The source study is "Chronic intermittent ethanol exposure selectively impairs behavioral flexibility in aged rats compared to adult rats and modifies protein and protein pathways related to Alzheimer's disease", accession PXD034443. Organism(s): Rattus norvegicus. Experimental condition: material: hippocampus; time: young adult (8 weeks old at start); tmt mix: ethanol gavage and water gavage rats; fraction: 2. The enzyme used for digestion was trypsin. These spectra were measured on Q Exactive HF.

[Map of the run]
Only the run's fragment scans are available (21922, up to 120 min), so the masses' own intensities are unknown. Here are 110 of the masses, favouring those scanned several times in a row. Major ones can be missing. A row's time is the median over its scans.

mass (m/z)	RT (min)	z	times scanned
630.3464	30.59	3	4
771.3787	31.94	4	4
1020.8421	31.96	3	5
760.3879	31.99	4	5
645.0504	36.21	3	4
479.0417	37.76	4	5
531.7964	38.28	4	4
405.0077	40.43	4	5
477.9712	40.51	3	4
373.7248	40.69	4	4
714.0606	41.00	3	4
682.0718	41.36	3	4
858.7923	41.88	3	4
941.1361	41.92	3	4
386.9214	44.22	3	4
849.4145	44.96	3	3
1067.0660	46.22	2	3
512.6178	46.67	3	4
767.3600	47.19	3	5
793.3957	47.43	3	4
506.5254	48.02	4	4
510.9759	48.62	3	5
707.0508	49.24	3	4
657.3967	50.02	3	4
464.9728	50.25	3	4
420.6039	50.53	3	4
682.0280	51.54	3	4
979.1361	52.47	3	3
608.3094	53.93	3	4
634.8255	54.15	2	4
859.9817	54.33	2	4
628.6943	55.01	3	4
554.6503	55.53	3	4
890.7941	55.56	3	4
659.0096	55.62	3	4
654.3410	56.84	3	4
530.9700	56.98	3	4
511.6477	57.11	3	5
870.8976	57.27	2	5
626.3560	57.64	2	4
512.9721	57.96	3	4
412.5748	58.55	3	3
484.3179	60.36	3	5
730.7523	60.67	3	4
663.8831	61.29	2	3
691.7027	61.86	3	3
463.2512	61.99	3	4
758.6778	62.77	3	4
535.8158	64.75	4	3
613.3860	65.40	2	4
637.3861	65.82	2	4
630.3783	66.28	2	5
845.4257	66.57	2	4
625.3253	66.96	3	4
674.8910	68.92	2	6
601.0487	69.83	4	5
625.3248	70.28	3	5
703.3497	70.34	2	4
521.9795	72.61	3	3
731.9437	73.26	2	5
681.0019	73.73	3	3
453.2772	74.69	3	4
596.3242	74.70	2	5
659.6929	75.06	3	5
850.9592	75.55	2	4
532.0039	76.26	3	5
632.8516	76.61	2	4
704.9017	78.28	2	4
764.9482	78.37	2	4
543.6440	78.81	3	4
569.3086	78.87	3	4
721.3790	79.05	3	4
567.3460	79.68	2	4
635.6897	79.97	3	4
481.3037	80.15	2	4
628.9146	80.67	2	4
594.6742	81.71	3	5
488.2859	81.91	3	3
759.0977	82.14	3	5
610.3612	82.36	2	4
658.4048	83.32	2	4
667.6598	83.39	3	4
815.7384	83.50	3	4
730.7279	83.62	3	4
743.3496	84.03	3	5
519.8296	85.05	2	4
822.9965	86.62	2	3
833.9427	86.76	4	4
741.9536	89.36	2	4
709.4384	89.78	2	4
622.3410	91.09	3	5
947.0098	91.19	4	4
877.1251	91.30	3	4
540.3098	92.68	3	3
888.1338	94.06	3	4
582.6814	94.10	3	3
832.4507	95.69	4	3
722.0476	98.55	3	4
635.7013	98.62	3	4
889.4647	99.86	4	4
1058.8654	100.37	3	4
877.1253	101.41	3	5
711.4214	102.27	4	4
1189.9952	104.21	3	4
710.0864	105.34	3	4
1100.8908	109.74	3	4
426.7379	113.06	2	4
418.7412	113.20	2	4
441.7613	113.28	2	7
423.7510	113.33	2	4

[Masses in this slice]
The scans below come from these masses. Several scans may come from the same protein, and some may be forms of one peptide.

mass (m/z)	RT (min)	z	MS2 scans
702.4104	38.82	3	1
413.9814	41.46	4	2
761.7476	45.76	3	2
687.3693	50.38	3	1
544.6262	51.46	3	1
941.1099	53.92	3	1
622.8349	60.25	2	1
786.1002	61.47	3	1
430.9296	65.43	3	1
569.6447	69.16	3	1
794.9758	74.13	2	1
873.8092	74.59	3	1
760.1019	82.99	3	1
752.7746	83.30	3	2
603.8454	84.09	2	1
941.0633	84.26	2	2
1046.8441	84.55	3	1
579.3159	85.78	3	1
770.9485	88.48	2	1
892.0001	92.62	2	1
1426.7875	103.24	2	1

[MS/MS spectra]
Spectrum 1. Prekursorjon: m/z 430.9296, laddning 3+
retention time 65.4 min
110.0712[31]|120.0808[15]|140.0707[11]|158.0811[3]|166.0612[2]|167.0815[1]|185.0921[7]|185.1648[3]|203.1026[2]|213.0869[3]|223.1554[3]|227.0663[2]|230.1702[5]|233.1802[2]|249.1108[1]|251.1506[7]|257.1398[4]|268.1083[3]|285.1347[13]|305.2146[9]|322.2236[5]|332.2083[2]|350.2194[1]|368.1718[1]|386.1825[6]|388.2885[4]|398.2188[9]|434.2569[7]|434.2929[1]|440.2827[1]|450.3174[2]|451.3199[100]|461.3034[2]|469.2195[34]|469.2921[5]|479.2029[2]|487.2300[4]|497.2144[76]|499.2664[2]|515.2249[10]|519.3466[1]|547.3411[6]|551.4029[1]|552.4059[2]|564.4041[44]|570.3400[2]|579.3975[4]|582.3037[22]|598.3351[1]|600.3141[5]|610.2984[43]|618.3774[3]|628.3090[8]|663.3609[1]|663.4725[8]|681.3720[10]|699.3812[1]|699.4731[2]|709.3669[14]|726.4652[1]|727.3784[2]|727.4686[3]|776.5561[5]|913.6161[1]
Interpretation: ETFHLVLK[TMTpro] 99%
Protein: Adaptor related protein complex 3 subunit sigma 2 (Ap3s2, A0A0G2K302)
Annotation: y1 = 451.3199, b4-H2O = 497.2144, y2 = 564.4041, b5-H2O = 610.2984, H immonium = 110.0712, F immonium = 120.0808, b6-H2O = 709.3669, int FH = 285.1347, b4 = 515.2249, intact tag = 305.2146, int FHL = 398.2188, y3 = 663.4725, b5 = 628.3090, int HL = 251.1506, int TFH = 386.1825, y4 = 776.5561, a5 = 600.3141, int FH-CO = 257.1398, a4 = 487.2300, int HL-CO = 223.1554, b2-H2O = 213.0869, b6 = 727.3784, a2 = 203.1026, int TFHL = 499.2664, y1-NH3 = 434.2929, a6 = 699.3812, int TFH-H2O = 368.1718, y5 = 913.6161, int HLV = 350.2194, b4-H2O++ = 249.1108

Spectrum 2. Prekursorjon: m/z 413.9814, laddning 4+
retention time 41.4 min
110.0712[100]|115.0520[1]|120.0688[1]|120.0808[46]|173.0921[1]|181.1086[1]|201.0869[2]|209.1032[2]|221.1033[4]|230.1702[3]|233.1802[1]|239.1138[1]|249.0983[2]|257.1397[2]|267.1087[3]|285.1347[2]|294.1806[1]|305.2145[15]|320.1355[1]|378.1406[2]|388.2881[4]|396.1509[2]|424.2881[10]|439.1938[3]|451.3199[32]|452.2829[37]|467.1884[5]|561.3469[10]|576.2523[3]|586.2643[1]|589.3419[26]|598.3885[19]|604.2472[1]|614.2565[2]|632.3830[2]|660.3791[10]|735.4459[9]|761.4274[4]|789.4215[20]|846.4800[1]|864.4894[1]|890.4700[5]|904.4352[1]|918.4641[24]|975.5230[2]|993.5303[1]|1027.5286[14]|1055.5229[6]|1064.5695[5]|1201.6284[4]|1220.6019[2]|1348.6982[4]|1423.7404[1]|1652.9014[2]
Interpretation: [TMTpro]-FHAEEHFK[TMTpro] 99%
Protein: Zinc finger ZZ-type and EF-hand domain containing 1 (Zzef1, D3ZG78)
Annotation: H immonium = 110.0712, F immonium = 120.0808, b1 = 452.2829, y1 = 451.3199, b2 = 589.3419, b5 = 918.4641, b4 = 789.4215, y2 = 598.3885, intact tag = 305.2145, a6 = 1027.5286, a1 = 424.2881, a2 = 561.3469, b3 = 660.3791, y3 = 735.4459, b6 = 1055.5229, int HAEE = 467.1884, y6 = 1064.5695, a5 = 890.4700, a4 = 761.4274, y7 = 1201.6284, int EH = 267.1087, int EH-H2O = 249.0983, int HF-CO = 257.1397, int HA = 209.1032, int HF = 285.1347, int AE = 201.0869, int EEH = 396.1509, parent = 1652.9014, y5-H2O = 975.5230, a3 = 632.3830, int EEH-H2O = 378.1406, int AE-CO = 173.0921, y4 = 864.4894, int EH-CO = 239.1138, y4-H2O = 846.4800, y5 = 993.5303, int HA-CO = 181.1086

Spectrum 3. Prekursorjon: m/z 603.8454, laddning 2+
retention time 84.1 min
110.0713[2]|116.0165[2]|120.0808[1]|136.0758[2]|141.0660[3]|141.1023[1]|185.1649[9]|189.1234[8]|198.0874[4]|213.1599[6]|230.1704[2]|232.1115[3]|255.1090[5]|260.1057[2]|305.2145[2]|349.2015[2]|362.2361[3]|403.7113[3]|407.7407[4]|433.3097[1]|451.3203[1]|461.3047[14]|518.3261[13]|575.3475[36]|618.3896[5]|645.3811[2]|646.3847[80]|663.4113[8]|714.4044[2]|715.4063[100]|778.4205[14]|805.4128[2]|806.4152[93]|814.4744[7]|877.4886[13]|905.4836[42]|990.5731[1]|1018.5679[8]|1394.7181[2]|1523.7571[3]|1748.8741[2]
Interpretation: [TMTpro]-GVGGAC[Carbamidomethyl]VLVA 99%
Protein: Large ribosomal subunit protein uL15 (Rpl27a, P18445)
Annotation: b6 = 806.4152, b5 = 646.3847, b7 = 905.4836, b4 = 575.3475, a6 = 778.4205, b2 = 461.3047, a7 = 877.4886, b3 = 518.3261, int VL-CO = 185.1649, y2 = 189.1234, b8 = 1018.5679, int VL = 213.1599, a5 = 618.3896, b1 = 362.2361, int C[Carbamidomethyl]V-CO = 232.1115, int C[Carbamidomethyl]V = 260.1057, intact tag = 305.2145, a8 = 990.5731, a2 = 433.3097

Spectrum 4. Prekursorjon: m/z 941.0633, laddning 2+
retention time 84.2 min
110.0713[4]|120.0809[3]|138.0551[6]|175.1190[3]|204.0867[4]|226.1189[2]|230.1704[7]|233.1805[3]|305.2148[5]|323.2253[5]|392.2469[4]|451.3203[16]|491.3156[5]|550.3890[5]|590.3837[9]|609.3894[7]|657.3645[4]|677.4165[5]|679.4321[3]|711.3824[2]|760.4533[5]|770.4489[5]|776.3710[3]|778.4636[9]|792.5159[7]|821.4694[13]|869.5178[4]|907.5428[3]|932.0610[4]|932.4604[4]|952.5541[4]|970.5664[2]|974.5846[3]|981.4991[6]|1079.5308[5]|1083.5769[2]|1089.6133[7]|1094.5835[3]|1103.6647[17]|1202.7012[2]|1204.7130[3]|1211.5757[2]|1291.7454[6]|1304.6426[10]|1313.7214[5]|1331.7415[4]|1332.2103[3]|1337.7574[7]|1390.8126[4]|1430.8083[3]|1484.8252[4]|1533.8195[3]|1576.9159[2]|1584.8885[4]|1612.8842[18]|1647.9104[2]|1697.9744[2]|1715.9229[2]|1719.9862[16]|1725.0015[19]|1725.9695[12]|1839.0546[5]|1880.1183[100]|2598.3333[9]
Interpretation: [TMTpro]-SVVSTPVDLEVK[TMTpro] 99%
Protein: Sterol regulatory element-binding protein cleavage-activating protein (Scap, A2RRU4)
Annotation: y7 = 1103.6647, y1 = 451.3203, b5 = 778.4636, b3 = 590.3837, b8 = 1089.6133, y4 = 792.5159, y9 = 1291.7454, b2 = 491.3156, b10-H2O = 1313.7214, intact tag = 305.2148, b4 = 677.4165, b5-H2O = 760.4533, y2 = 550.3890, b10 = 1331.7415, b1 = 392.2469, parent-H2O++ = 932.0610, y10 = 1390.8126, b11 = 1430.8083, y5 = 907.5428, y3 = 679.4321, y8 = 1204.7130, b7 = 974.5846, b9 = 1202.7012
Likely also present: [TMTpro]-DLK[TMTpro]QEDFQLLC[Carbamidomethyl]PDGTK[TMTpro] (3+, m/z 940.52): y3 = 609.3894, y5 = 821.4694, y6 = 981.4991, y7 = 1094.5835, b6 = 1337.7574, b7 = 1484.8252, b8 = 1612.8842, b9 = 1725.9695, b10 = 1839.0546

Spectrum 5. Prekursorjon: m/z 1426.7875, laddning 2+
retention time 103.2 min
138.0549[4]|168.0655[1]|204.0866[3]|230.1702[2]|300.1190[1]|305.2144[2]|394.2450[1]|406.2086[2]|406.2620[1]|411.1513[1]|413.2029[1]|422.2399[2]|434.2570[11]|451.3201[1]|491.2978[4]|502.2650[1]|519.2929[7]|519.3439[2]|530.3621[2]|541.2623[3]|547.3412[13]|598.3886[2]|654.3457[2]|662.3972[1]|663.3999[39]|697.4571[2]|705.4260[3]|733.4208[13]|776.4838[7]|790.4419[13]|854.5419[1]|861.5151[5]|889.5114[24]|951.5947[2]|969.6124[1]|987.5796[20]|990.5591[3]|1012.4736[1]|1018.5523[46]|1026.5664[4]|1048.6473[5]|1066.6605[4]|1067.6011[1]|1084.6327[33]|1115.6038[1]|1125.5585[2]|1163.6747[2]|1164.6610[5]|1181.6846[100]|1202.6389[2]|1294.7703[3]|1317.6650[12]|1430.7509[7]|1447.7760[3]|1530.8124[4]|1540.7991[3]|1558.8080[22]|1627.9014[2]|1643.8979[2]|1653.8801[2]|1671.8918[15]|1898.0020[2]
Interpretation: [TMTpro]-EIWGVEPSDLQIPPPNLPK[TMTpro]D 99%
Protein: Alpha-1,4 glucan phosphorylase (Pygb, A0A8I6G9W3)
Annotation: y8 = 1181.6846, b6 = 1018.5523, y3 = 663.3999, y7 = 1084.6327, b5 = 889.5114, b11 = 1558.8080, y6 = 987.5796, b12 = 1671.8918, b4 = 790.4419, b2 = 547.3412, b3 = 733.4208, b9 = 1317.6650, b1 = 434.2570, y4 = 776.4838, b10 = 1430.7509, int PPPNL = 519.2929, y8-NH3 = 1164.6610, a5 = 861.5151, a11 = 1530.8124, int PSDLQ = 541.2623, b11-H2O = 1540.7991, a6 = 990.5591, a3 = 705.4260, y9 = 1294.7703, a12 = 1643.8979, int PK[TMTpro] = 530.3621, int PSDLQI = 654.3457, a2 = 519.3439, int PPPN = 406.2086, intact tag = 305.2144, int PPNLPK[TMTpro] = 951.5947, b8 = 1202.6389, int PPNL = 422.2399, b12-H2O = 1653.8801, y8-H2O = 1163.6747, int PNLPK[TMTpro] = 854.5419, int PSD = 300.1190, a1 = 406.2620, b7 = 1115.6038, y7-NH3 = 1067.6011, int VEPS = 413.2029

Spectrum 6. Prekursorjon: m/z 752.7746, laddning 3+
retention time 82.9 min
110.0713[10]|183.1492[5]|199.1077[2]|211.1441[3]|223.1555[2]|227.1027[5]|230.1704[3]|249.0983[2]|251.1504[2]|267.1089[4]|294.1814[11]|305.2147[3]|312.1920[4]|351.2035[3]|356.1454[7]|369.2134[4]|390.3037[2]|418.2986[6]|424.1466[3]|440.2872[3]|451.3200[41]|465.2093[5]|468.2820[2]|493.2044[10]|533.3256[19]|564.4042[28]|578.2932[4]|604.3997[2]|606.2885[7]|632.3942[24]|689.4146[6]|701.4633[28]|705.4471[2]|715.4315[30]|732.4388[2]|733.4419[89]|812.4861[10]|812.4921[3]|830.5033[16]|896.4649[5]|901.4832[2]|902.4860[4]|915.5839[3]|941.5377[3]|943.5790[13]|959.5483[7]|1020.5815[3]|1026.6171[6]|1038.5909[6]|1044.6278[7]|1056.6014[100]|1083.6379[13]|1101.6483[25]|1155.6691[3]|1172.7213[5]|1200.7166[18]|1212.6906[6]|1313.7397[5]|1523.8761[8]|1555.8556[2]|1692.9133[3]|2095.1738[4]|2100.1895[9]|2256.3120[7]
Interpretation: [TMTpro]-LDVTPLTGVPEEHIK[TMTpro] 99%
Protein: NADH dehydrogenase [ubiquinone] iron-sulfur protein 4, mitochondrial (Ndufs4, Q5XIF3)
Annotation: y6 = 1056.6014, b4 = 733.4419, y1 = 451.3200, b4-H2O = 715.4315, y3 = 701.4633, y2 = 564.4042, b8 = 1101.6483, b3 = 632.3942, b2 = 533.3256, b9 = 1200.7166, b8-H2O = 1083.6379, b6 = 943.5790, int TPL-H2O = 294.1814, H immonium = 110.0713, b5-H2O = 812.4861, int PEEH = 493.2044, y11 = 1523.8761, parent = 2256.3120, int PEEHI = 606.2885, b7 = 1044.6278, y5 = 959.5483, int PEE = 356.1454, b1 = 418.2986, y6-H2O = 1038.5909, y8 = 1212.6906, b7-H2O = 1026.6171, y9 = 1313.7397, a9 = 1172.7213, int PE = 227.1027, int PL-CO = 183.1492, int TPL = 312.1920, int PLTG = 369.2134, int EH = 267.1089, int PL = 211.1441, y5-H2O = 941.5377, y4-H2O = 812.4921, a6 = 915.5839, b13 = 1692.9133, intact tag = 305.2147, y7 = 1155.6691, a4 = 705.4471, int TP = 199.1077, int PLTGV = 468.2820, int HI-CO = 223.1555, int EH-H2O = 249.0983, int HI = 251.1504, b12 = 1555.8556, a3 = 604.3997, a1 = 390.3037

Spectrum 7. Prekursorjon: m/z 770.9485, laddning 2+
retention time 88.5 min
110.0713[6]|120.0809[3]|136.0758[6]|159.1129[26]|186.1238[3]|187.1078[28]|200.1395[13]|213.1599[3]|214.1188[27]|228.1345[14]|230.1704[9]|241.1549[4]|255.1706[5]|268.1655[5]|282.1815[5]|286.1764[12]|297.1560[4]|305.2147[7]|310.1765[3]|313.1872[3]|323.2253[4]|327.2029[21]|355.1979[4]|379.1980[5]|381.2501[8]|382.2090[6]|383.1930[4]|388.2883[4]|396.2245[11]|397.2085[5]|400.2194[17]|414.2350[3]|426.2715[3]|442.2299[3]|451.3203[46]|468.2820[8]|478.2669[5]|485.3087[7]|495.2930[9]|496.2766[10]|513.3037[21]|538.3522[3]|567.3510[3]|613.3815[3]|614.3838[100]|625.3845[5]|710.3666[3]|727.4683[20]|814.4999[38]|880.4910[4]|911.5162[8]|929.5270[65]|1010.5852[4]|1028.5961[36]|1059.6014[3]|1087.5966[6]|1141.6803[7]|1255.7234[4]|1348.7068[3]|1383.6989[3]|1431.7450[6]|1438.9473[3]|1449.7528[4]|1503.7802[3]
Interpretation: SVVNLVDSIYK[TMTpro] 99%
Protein: ADAM metallopeptidase domain 23 (Adam23, A0A8I6AMQ9)
Annotation: y2 = 614.3838, y5 = 929.5270, y1 = 451.3203, y4 = 814.4999, y6 = 1028.5961, b2 = 187.1078, int VN = 214.1188, a2 = 159.1129, int VNL = 327.2029, b5 = 513.3037, y3 = 727.4683, b4 = 400.2194, int NL = 228.1345, int NL-CO = 200.1395, b3 = 286.1764, b5-NH3 = 496.2766, b5-H2O = 495.2930, y5-H2O = 911.5162, intact tag = 305.2147, a5 = 485.3087, y7 = 1141.6803, b4-H2O = 382.2090, Y immonium = 136.0758, b3-H2O = 268.1655, y8 = 1255.7234, b4-NH3 = 383.1930, y6-H2O = 1010.5852, int VVNL = 426.2715, int NLVD = 442.2299, b7-NH3 = 710.3666, int VN-CO = 186.1238, int VVN = 313.1872, int LV = 213.1599

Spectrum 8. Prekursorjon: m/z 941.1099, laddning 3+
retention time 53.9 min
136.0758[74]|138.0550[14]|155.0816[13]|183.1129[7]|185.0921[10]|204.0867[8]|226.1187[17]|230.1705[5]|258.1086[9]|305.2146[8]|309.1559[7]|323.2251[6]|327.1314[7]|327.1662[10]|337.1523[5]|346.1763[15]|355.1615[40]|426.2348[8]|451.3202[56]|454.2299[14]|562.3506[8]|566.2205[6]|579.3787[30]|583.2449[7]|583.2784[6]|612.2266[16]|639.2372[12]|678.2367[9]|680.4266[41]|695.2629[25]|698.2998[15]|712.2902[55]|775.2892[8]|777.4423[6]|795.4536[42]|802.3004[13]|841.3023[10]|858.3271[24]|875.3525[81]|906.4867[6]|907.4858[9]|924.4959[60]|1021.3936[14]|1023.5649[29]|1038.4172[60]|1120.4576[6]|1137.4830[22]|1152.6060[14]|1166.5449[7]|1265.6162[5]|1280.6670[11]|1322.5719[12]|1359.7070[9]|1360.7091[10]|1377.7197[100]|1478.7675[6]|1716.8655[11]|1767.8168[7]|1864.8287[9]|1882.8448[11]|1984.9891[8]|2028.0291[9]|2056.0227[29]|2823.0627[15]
Interpretation: no confident match

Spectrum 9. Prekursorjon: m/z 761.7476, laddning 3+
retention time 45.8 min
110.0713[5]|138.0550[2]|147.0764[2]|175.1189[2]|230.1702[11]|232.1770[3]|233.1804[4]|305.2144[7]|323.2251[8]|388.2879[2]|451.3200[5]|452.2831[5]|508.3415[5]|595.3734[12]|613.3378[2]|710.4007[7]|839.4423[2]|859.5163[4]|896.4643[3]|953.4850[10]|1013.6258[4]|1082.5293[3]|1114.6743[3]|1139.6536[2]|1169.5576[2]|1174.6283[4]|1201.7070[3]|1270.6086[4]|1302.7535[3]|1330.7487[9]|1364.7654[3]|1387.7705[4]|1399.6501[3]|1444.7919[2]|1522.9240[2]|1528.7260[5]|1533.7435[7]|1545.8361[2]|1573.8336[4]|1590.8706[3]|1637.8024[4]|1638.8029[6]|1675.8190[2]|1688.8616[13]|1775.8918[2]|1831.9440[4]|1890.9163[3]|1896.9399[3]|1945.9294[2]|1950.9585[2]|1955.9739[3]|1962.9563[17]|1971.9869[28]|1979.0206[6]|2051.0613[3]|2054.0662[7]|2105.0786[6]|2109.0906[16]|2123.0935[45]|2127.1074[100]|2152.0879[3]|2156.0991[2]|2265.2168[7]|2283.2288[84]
Interpretation: [TMTpro]-FK[TMTpro]ETSEGGEDSGK[TMTpro] 99%
Protein: Phosphatase and actin regulator 4 (Phactr4, A0A8I6AQY6)
Annotation: parent = 2283.2288, b10 = 1688.8616, y3 = 595.3734, y7 = 953.4850, b6 = 1330.7487, y4 = 710.4007, intact tag = 305.2144, y1 = 451.3200, y2 = 508.3415, b1 = 452.2831, b9 = 1573.8336, y10 = 1270.6086, b3 = 1013.6258, b7 = 1387.7705, y12 = 1831.9440, y6 = 896.4643, y11 = 1399.6501, b5 = 1201.7070, y8 = 1082.5293, b4 = 1114.6743, a6 = 1302.7535, y9 = 1169.5576, b8 = 1444.7919, b11 = 1775.8918, y5 = 839.4423, a9 = 1545.8361

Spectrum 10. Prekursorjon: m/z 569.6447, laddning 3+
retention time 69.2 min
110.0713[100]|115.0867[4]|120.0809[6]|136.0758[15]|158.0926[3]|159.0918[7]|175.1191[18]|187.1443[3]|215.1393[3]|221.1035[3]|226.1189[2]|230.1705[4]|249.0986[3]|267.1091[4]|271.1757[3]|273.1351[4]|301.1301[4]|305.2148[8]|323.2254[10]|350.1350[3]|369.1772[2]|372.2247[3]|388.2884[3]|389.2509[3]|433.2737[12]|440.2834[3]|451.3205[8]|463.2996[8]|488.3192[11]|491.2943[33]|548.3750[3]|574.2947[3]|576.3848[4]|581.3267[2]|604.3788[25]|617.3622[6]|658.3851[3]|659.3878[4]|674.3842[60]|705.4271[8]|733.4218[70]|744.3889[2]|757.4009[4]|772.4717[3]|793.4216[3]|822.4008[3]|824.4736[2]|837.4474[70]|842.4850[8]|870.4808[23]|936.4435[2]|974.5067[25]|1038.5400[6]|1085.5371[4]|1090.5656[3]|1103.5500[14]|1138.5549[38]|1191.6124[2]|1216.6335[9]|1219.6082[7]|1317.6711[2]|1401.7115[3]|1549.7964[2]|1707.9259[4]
Interpretation: [TMTpro]-WIEHYGEVTIR 99%
Protein: Oxysterol-binding protein (Osbpl6, D4A0F3)
Annotation: H immonium = 110.0713, y7 = 837.4474, b3 = 733.4218, y6 = 674.3842, b1 = 491.2943, b2 = 604.3788, y8 = 974.5067, b4 = 870.4808, y1 = 175.1191, Y immonium = 136.0758, y9 = 1103.5500, y4 = 488.3192, y10 = 1216.6335, a4 = 842.4850, intact tag = 305.2148, a3 = 705.4271, a1 = 463.2996, b7 = 1219.6082, W immonium = 159.0918, y5 = 617.3622, a2 = 576.3848, int HY-CO = 273.1351, int EH = 267.1091, y9-H2O = 1085.5371, int HY = 301.1301, y2-NH3 = 271.1757, int TI-CO = 187.1443, y1-NH3 = 158.0926, b9-H2O = 1401.7115, y3 = 389.2509, b6 = 1090.5656, int YGE = 350.1350, int EH-H2O = 249.0986, y3-NH3 = 372.2247, int TI = 215.1393, a7 = 1191.6124

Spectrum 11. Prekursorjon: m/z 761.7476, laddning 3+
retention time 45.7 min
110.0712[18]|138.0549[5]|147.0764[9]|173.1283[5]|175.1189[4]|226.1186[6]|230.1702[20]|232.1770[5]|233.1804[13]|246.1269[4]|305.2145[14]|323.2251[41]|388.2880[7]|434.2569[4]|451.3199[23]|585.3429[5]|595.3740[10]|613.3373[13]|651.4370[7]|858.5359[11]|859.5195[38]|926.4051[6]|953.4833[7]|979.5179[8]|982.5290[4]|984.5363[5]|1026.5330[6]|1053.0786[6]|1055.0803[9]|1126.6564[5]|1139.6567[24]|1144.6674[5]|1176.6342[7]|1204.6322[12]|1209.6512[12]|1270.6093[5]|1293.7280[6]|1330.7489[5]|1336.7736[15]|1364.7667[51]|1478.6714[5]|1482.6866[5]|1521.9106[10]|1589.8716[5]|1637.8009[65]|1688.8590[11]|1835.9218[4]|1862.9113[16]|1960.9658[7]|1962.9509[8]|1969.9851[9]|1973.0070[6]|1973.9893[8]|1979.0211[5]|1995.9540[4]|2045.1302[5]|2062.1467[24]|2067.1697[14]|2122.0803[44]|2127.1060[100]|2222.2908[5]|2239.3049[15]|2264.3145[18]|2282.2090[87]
The same precursor as scan 9 and at about the same time. Recurring here: that scan's b6, b10, y1, y3, y7 and y10.
Interpretation: [TMTpro]-FK[TMTpro]ETSEGGEDSGK[TMTpro] 90%
Protein: Phosphatase and actin regulator 4 (Phactr4, A0A8I6AQY6)
Annotation: y1 = 451.3199, intact tag = 305.2145, b10 = 1688.8590, y3 = 595.3740, y7 = 953.4833, b6 = 1330.7489, y10 = 1270.6093

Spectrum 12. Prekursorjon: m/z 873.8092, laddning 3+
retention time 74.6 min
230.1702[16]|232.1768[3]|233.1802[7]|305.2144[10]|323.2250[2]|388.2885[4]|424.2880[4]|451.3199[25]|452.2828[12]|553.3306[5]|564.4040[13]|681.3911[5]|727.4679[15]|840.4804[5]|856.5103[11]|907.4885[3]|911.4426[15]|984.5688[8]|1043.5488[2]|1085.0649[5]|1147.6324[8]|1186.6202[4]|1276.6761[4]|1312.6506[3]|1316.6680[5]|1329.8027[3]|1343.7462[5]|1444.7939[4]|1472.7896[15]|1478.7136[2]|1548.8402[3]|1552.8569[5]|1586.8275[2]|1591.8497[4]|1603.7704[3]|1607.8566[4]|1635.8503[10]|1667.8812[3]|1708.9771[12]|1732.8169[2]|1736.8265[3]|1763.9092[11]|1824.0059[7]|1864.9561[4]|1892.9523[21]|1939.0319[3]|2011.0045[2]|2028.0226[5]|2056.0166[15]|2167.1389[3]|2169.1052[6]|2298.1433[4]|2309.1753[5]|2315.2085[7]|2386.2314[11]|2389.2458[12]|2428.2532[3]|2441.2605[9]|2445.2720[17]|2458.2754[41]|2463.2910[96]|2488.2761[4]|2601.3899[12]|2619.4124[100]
Interpretation: [TMTpro]-FTQDDK[TMTpro]EYQEYLK[TMTpro] 99%
Protein: RNA guanine-7 methyltransferase activating subunit (Ramac, D4AD33)
Annotation: parent = 2619.4124, y1 = 451.3199, b10 = 1892.9523, y3 = 727.4679, b5 = 911.4426, b7 = 1472.7896, b11 = 2056.0166, y2 = 564.4040, y8 = 1708.9771, b1 = 452.2828, b9 = 1763.9092, y4 = 856.5103, intact tag = 305.2144, b8 = 1635.8503, y6 = 1147.6324, y5 = 984.5688, y9 = 1824.0059, b12 = 2169.1052, a11 = 2028.0226, b6 = 1343.7462, b2 = 553.3306, b3 = 681.3911, a8 = 1607.8566, y7 = 1276.6761, a1 = 424.2880, a10 = 1864.9561, a7 = 1444.7939, y10 = 1939.0319

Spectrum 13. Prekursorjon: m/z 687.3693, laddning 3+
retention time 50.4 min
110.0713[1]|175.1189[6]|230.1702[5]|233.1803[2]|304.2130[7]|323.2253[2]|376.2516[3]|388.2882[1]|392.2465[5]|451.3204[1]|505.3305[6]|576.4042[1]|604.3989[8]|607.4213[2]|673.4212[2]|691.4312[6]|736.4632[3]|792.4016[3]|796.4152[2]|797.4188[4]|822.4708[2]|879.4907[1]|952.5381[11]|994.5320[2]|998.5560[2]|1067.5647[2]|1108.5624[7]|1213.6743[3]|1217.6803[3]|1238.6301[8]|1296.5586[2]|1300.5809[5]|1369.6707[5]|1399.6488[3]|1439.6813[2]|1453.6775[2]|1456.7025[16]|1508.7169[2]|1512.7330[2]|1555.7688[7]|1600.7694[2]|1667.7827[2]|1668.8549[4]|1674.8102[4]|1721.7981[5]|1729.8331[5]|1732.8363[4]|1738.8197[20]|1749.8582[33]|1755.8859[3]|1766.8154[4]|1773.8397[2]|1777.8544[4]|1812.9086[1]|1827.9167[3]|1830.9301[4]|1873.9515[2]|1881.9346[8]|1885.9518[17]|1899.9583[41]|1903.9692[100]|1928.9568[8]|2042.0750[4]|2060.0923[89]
Interpretation: [TMTpro]-SLVSMGNDSEEK[TMTpro]R 99%
Protein: Zinc finger ZZ-type and EF-hand domain containing 1 (Zzef1, D3ZG78)
Annotation: parent = 2060.0923, y10 = 1456.7025, y5 = 952.5381, y8 = 1238.6301, b3 = 604.3989, y11 = 1555.7688, b8 = 1108.5624, y2++ = 304.2130, b4 = 691.4312, b2 = 505.3305, y1 = 175.1189, y9 = 1369.6707, b1 = 392.2465, y12 = 1668.8549, y3 = 736.4632, b5 = 822.4708, b11 = 1453.6775, y2 = 607.4213, y6 = 1067.5647, y10-NH3 = 1439.6813, b4-H2O = 673.4212, b6 = 879.4907, a3 = 576.4042

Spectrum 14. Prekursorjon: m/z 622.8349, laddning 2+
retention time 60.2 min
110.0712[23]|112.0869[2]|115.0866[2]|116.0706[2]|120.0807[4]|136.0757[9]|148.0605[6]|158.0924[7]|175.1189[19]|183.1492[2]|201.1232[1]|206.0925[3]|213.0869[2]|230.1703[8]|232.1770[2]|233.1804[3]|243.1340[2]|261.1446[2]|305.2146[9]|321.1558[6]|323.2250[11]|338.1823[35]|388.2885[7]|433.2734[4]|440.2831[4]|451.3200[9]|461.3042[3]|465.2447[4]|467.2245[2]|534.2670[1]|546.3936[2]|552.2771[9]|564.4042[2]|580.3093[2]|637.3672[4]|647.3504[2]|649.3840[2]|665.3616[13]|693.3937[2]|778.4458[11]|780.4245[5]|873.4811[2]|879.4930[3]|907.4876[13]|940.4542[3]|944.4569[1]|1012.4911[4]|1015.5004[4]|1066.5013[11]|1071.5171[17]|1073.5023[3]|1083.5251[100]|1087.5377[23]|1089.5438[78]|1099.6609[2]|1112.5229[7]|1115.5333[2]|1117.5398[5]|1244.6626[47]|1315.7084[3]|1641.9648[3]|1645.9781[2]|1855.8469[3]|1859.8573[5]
Interpretation: [TMTpro]-C[Carbamidomethyl]SILEYR 99%
Protein: ADAM metallopeptidase domain 23 (Adam23, A0A8I6AMQ9)
Annotation: parent = 1244.6626, y2 = 338.1823, y1 = 175.1189, b5 = 907.4876, b3 = 665.3616, b4 = 778.4458, intact tag = 305.2146, Y immonium = 136.0757, b2 = 552.2771, y1-NH3 = 158.0924, y2-NH3 = 321.1558, y6 = 780.4245, a3 = 637.3672, b1 = 465.2447, a5 = 879.4930, y4 = 580.3093, y5 = 693.3937, R-NH3 immonium = 112.0869, y3 = 467.2245, b3-H2O = 647.3504, b2-H2O = 534.2670

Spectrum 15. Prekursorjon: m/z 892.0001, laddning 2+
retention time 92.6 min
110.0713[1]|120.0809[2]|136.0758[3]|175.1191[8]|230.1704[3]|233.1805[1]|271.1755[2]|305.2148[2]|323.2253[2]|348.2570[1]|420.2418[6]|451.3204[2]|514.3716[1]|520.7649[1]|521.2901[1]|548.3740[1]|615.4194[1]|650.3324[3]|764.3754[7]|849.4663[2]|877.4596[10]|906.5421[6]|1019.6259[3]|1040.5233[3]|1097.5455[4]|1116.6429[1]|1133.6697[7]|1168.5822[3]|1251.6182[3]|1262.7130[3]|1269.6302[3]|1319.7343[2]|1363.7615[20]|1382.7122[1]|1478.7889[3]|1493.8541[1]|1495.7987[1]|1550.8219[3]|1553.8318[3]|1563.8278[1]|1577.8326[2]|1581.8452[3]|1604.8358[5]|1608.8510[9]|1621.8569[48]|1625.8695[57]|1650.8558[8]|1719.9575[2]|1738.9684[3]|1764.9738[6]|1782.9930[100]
Interpretation: [TMTpro]-DTENIYGATLLLR 99%
Protein: Zinc finger ZZ-type and EF-hand domain containing 1 (Zzef1, D3ZG78)
Annotation: parent = 1782.9930, y12 = 1363.7615, b5 = 877.4596, y1 = 175.1191, y10 = 1133.6697, b4 = 764.3754, y8 = 906.5421, b1 = 420.2418, b7 = 1097.5455, b9 = 1269.6302, b9-H2O = 1251.6182, b8 = 1168.5822, b6 = 1040.5233, y9 = 1019.6259, Y immonium = 136.0758, y11 = 1262.7130, b3 = 650.3324, intact tag = 305.2148, a5 = 849.4663, y2-NH3 = 271.1755, b2 = 521.2901, y10-NH3 = 1116.6429, b10 = 1382.7122, y5 = 615.4194, b11 = 1495.7987, y4 = 514.3716

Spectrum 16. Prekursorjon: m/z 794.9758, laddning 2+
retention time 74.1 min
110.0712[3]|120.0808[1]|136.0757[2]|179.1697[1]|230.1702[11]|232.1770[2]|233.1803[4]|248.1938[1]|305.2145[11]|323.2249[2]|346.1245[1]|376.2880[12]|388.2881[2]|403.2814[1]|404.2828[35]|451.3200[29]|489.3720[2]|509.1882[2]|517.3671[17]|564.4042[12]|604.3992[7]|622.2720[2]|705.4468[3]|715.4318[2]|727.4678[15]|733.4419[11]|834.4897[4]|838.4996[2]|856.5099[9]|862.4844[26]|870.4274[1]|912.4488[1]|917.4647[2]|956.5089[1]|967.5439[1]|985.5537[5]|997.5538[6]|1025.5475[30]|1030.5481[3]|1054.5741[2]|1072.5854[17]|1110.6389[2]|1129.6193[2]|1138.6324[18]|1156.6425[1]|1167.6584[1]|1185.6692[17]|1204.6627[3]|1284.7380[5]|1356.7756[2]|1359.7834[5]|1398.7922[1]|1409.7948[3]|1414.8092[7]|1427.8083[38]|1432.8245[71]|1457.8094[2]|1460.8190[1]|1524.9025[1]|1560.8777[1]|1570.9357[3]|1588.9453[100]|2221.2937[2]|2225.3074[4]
Interpretation: [TMTpro]-VISEEYIK[TMTpro] 99%
Protein: Archaemetzincin-2 (Amz2, Q400C7)
Annotation: parent = 1588.9453, b1 = 404.2828, b6 = 1025.5475, y1 = 451.3200, b5 = 862.4844, b7 = 1138.6324, y6 = 1072.5854, b2 = 517.3671, y7 = 1185.6692, y3 = 727.4678, y2 = 564.4042, a1 = 376.2880, b4 = 733.4419, intact tag = 305.2145, y4 = 856.5099, b3 = 604.3992, a6 = 997.5538, y5 = 985.5537, a5 = 834.4897, a4 = 705.4468, a7 = 1110.6389, b4-H2O = 715.4318, Y immonium = 136.0757, y6-H2O = 1054.5741, a2 = 489.3720, int SEEY = 509.1882, y4-H2O = 838.4996, int SEE = 346.1245, y7-H2O = 1167.6584, y5-H2O = 967.5439

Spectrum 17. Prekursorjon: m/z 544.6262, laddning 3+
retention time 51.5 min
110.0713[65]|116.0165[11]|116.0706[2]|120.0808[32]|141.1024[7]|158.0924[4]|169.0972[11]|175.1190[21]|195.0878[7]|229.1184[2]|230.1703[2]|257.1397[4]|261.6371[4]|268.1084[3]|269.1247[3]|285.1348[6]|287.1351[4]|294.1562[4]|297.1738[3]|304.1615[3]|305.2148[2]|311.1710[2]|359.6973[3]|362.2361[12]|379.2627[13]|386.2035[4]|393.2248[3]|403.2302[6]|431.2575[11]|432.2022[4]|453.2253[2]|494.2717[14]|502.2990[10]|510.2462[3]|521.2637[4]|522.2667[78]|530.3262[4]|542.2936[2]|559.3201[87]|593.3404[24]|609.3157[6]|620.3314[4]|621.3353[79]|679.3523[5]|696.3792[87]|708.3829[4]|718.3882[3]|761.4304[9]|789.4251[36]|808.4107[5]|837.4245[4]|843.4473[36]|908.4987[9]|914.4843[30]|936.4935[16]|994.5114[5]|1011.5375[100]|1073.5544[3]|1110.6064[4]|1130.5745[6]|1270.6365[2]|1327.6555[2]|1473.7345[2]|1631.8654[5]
Interpretation: [TMTpro]-GC[Carbamidomethyl]VPAFHGVVER 99%
Protein: Inositol-trisphosphate 3-kinase A (Itpka, P17105)
Annotation: y9 = 1011.5375, y6 = 696.3792, y5 = 559.3201, b3 = 621.3353, b2 = 522.2667, H immonium = 110.0713, b5 = 789.4251, y7 = 843.4473, F immonium = 120.0808, y8 = 914.4843, a3 = 593.3404, y1 = 175.1190, b6 = 936.4935, a2 = 494.2717, b1 = 362.2361, int PA = 169.0972, y4 = 502.2990, a5 = 761.4304, a6 = 908.4987, int HG = 195.0878, int PA-CO = 141.1024, int FH = 285.1348, y3 = 403.2302, b8 = 1130.5745, int PAFHGV = 609.3157, parent = 1631.8654, y9-NH3 = 994.5114, y6-NH3 = 679.3523, int HGV = 294.1562, int FH-CO = 257.1397, y2-NH3 = 287.1351, y1-NH3 = 158.0924, y10 = 1110.6064, y3-NH3 = 386.2035, b7 = 1073.5544, int PAFHG = 510.2462, int HGVV = 393.2248, b4 = 718.3882, y2 = 304.1615, int VE = 229.1184, y5-NH3 = 542.2936, intact tag = 305.2148, y11 = 1270.6365, int PAFH = 453.2253

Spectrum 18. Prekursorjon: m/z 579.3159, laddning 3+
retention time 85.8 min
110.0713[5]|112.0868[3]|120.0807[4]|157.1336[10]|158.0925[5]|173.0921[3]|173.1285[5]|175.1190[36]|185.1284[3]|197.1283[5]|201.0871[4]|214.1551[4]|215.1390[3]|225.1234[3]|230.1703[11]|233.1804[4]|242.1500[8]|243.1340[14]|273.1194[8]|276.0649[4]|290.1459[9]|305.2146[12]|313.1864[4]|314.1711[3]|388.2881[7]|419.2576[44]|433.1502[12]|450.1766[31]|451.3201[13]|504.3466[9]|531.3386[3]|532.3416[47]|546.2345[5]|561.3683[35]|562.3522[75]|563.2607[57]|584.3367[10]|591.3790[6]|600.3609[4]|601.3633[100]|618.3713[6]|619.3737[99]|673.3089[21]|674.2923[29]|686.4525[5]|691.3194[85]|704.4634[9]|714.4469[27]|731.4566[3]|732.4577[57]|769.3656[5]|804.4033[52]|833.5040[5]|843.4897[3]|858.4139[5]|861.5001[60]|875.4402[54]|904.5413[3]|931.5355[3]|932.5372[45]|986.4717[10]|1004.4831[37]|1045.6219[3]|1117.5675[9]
Interpretation: [TMTpro]-NLSLEAIQLC[Carbamidomethyl]DR 99%
Protein: Phytanoyl-CoA hydroxylase-interacting protein-like (Phyhipl, Q6AYN4)
Annotation: b3-H2O = 601.3633, b3 = 619.3737, y5 = 691.3194, b5 = 861.5001, b4 = 732.4577, y4 = 563.2607, y7 = 875.4402, y6 = 804.4033, b2 = 532.3416, b6 = 932.5372, b1 = 419.2576, y8 = 1004.4831, y1 = 175.1190, y3 = 450.1766, y5-NH3 = 674.2923, b4-H2O = 714.4469, y5-H2O = 673.3089, int LE = 243.1340, intact tag = 305.2146, y3-NH3 = 433.1502, int AI-CO = 157.1336, y8-H2O = 986.4717, y9 = 1117.5675, a2 = 504.3466, a4 = 704.4634, y2 = 290.1459, int IQ = 242.1500, y2-NH3 = 273.1194, a3 = 591.3790, y4-NH3 = 546.2345, y7-NH3 = 858.4139, a5 = 833.5040, y1-NH3 = 158.0925, int EA = 201.0871, int AIQ = 313.1864, int C[Carbamidomethyl]D = 276.0649, int IQ-CO = 214.1551, a6 = 904.5413, int LE-CO = 215.1390, int AI = 185.1284, int LE-H2O = 225.1234, int EA-CO = 173.0921, b5-H2O = 843.4897, int LEA = 314.1711, b7 = 1045.6219, R-NH3 immonium = 112.0868

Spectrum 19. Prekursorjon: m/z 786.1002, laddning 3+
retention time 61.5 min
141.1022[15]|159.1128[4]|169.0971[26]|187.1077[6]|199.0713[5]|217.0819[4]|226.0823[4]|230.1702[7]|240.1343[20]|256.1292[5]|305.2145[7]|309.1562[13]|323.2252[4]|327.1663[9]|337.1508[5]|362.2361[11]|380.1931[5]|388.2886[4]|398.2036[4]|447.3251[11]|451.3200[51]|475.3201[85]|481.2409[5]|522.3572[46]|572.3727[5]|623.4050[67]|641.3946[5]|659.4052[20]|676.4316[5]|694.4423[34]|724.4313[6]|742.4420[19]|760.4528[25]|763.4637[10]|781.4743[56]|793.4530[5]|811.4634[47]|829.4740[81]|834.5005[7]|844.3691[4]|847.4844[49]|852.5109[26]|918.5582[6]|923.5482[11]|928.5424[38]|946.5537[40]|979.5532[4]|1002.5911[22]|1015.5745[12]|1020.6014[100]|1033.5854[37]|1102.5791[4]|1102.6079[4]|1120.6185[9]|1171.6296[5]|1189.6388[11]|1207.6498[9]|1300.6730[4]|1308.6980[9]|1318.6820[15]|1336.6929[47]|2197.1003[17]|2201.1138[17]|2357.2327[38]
Interpretation: [TMTpro]-GIPSTSVSSSEPAASATAK[TMTpro] 99%
Protein: Phosphatase and actin regulator 4 (Phactr4, A0A8I6AQY6)
Annotation: y8 = 1020.6014, b2 = 475.3201, b6-H2O = 829.4740, y3 = 623.4050, y5 = 781.4743, y1 = 451.3200, b6 = 847.4844, b11 = 1336.6929, y2 = 522.3572, b7 = 946.5537, b7-H2O = 928.5424, b8 = 1033.5854, y4 = 694.4423, y6 = 852.5109, int PA = 169.0971, b5 = 760.4528, y8-H2O = 1002.5911, b4 = 659.4052, int PAA = 240.1343, b5-H2O = 742.4420, int PA-CO = 141.1022, b11-H2O = 1318.6820, b8-H2O = 1015.5745, a2 = 447.3251, b1 = 362.2361, b10-H2O = 1189.6388, y7 = 923.5482, y5-H2O = 763.4637, b10 = 1207.6498, b9 = 1120.6185, int PAAS = 327.1663, a11 = 1308.6980, y6-H2O = 834.5005, intact tag = 305.2145, a7 = 918.5582, int SV = 187.1077, y4-H2O = 676.4316, b4-H2O = 641.3946, int SE-H2O = 199.0713, b3 = 572.3727, int SV-CO = 159.1128, int SE = 217.0819, b9-H2O = 1102.6079, int PAASA = 398.2036

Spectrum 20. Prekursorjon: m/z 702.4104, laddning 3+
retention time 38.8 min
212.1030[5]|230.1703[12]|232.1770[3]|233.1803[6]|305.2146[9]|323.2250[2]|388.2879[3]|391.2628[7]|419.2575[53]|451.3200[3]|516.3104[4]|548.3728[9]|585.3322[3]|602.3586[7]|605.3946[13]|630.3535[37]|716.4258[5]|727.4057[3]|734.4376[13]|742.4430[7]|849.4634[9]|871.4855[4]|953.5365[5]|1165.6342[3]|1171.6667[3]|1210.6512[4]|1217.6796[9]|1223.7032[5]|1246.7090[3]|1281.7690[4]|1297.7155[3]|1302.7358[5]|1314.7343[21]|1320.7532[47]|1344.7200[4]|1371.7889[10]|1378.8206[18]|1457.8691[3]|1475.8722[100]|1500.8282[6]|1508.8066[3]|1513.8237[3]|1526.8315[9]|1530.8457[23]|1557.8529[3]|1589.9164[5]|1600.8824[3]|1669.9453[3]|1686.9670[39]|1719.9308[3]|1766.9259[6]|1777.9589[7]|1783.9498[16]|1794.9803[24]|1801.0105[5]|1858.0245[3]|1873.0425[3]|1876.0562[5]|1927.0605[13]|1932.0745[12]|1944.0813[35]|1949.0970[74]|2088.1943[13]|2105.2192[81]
Interpretation: [TMTpro]-NPNPPK[TMTpro]DEGPK[TMTpro] 99%
Protein: ADAM metallopeptidase domain 23 (Adam23, A0A8I6AMQ9)
Annotation: y8 = 1475.8722, parent = 2105.2192, b1 = 419.2575, y10 = 1686.9670, b3 = 630.3535, y7 = 1378.8206, y4 = 734.4376, y3 = 605.3946, b7 = 1371.7889, intact tag = 305.2146, y5 = 849.4634, y2 = 548.3728, a1 = 391.2628, int PPK[TMTpro]D = 742.4430, a3 = 602.3586, b8 = 1500.8282, int PN = 212.1030, int PNPPK[TMTpro]D = 953.5365, y9 = 1589.9164, y4-H2O = 716.4258, b2 = 516.3104, int PPK[TMTpro]DE = 871.4855, y6 = 1281.7690, y1 = 451.3200, y8-H2O = 1457.8691, b4 = 727.4057, b9 = 1557.8529, y10-NH3 = 1669.9453

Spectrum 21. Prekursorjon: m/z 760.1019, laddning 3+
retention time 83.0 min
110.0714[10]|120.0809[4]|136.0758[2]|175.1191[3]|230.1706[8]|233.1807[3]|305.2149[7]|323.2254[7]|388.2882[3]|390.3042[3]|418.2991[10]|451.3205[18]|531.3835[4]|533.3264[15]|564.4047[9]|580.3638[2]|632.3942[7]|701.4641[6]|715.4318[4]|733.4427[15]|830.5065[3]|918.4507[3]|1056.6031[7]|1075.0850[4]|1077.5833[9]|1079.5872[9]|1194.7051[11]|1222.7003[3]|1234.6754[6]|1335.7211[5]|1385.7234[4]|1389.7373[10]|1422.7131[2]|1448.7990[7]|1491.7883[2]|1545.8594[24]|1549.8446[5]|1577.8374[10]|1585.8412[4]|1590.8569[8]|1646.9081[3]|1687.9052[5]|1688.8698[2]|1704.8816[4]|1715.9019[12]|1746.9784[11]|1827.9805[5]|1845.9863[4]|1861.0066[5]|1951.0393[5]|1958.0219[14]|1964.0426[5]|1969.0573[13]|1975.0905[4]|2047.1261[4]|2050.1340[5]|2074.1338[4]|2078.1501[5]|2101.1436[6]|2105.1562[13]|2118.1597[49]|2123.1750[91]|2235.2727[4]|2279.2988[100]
Interpretation: no reliable match

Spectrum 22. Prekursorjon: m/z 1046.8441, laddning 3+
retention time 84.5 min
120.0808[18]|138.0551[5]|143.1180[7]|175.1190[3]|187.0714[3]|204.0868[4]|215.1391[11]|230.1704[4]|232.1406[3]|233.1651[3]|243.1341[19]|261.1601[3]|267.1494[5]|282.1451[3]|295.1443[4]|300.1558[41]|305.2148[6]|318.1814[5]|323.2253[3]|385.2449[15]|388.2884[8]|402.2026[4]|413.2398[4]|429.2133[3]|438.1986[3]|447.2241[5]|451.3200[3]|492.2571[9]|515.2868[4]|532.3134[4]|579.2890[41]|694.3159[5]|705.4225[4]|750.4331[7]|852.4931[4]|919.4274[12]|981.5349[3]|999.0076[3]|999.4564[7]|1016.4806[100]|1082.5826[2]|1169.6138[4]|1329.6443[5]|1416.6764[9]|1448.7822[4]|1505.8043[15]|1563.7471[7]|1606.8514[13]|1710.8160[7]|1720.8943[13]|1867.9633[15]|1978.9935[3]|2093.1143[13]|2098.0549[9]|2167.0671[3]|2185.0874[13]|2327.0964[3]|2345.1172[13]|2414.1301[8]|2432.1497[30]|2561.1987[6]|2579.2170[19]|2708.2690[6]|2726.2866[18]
Interpretation: LEGIFFSC[Carbamidomethyl]STEFNTGK[TMTpro]PPQDSPYGR 99%
Protein: Phytanoyl-CoA hydroxylase-interacting protein-like (Phyhipl, Q6AYN4)
Annotation: y9 = 1016.4806, y5 = 579.2890, b3 = 300.1558, y19 = 2432.1497, y20 = 2579.2170, b2 = 243.1341, F immonium = 120.0808, y21 = 2726.2866, y11 = 1505.8043, a4 = 385.2449, y14 = 1867.9633, y13 = 1720.8943, y17 = 2185.0874, y18 = 2345.1172, y12 = 1606.8514, y8 = 919.4274, a2 = 215.1391, y16 = 2098.0549, y4 = 492.2571, y19-H2O = 2414.1301, y9-NH3 = 999.4564, intact tag = 305.2148, y20-H2O = 2561.1987, y21-H2O = 2708.2690, y6 = 694.3159, int EGIF = 447.2241, int GIF = 318.1814, int FF-CO = 267.1494, b4 = 413.2398, int FF = 295.1443, int NTGK[TMTpro] = 705.4225, y10 = 1448.7822, y15++ = 999.0076, y18-H2O = 2327.0964, int IF = 261.1601, y1 = 175.1190, int PPQD = 438.1986, b3-H2O = 282.1451, int IF-CO = 233.1651, y2 = 232.1406, y17-H2O = 2167.0671, int EG = 187.0714, y15-H2O = 1978.9935

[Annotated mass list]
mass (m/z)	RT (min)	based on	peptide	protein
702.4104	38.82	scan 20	[TMTpro]-NPNPPK[TMTpro]DEGPK[TMTpro]	Adam23
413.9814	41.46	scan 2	[TMTpro]-FHAEEHFK[TMTpro]	Zzef1
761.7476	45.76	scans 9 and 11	[TMTpro]-FK[TMTpro]ETSEGGEDSGK[TMTpro]	Phactr4
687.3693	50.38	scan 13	[TMTpro]-SLVSMGNDSEEK[TMTpro]R	Zzef1
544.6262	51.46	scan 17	[TMTpro]-GC[Carbamidomethyl]VPAFHGVVER	Itpka
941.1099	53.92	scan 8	unassigned	-
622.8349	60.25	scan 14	[TMTpro]-C[Carbamidomethyl]SILEYR	Adam23
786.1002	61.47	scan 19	[TMTpro]-GIPSTSVSSSEPAASATAK[TMTpro]	Phactr4
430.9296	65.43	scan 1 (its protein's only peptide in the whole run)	ETFHLVLK[TMTpro]	Ap3s2 (rests on one peptide)
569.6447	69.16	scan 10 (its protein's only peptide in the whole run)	[TMTpro]-WIEHYGEVTIR	Osbpl6 (rests on one peptide)
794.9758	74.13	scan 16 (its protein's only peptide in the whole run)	[TMTpro]-VISEEYIK[TMTpro]	Amz2 (rests on one peptide)
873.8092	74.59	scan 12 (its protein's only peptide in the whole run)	[TMTpro]-FTQDDK[TMTpro]EYQEYLK[TMTpro]	Ramac (rests on one peptide)
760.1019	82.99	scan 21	unassigned	-
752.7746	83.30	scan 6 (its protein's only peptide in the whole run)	[TMTpro]-LDVTPLTGVPEEHIK[TMTpro]	Ndufs4 (rests on one peptide)
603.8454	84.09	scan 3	[TMTpro]-GVGGAC[Carbamidomethyl]VLVA	Rpl27a
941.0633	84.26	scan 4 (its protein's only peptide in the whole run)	[TMTpro]-SVVSTPVDLEVK[TMTpro]	Scap (rests on one peptide)
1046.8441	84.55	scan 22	LEGIFFSC[Carbamidomethyl]STEFNTGK[TMTpro]PPQDSPYGR	Phyhipl
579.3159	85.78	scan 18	[TMTpro]-NLSLEAIQLC[Carbamidomethyl]DR	Phyhipl
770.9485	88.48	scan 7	SVVNLVDSIYK[TMTpro]	Adam23
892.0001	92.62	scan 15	[TMTpro]-DTENIYGATLLLR	Zzef1
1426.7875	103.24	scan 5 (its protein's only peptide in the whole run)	[TMTpro]-EIWGVEPSDLQIPPPNLPK[TMTpro]D	Pygb (rests on one peptide)

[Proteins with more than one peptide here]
- Scans 2, 13 and 15: 3 peptides of Zinc finger ZZ-type and EF-hand domain containing 1 (Zzef1, D3ZG78). These scans cover residues 611-618, 722-734 and 1392-1404 of its 2965 residues.
- Scans 7, 14 and 20: 3 peptides of ADAM metallopeptidase domain 23 (Adam23, A0A8I6AMQ9). These scans cover residues 324-334, 471-477 and 772-782 of its 879 residues.
- Scans 9, 11 and 19: 2 peptides of Phosphatase and actin regulator 4 (Phactr4, A0A8I6AQY6). These scans cover residues 110-122 and 324-342 of its 725 residues.
- Scans 18 and 22: 2 peptides of Phytanoyl-CoA hydroxylase-interacting protein-like (Phyhipl, Q6AYN4). These scans cover residues 22-33 and 224-248 of its 375 residues.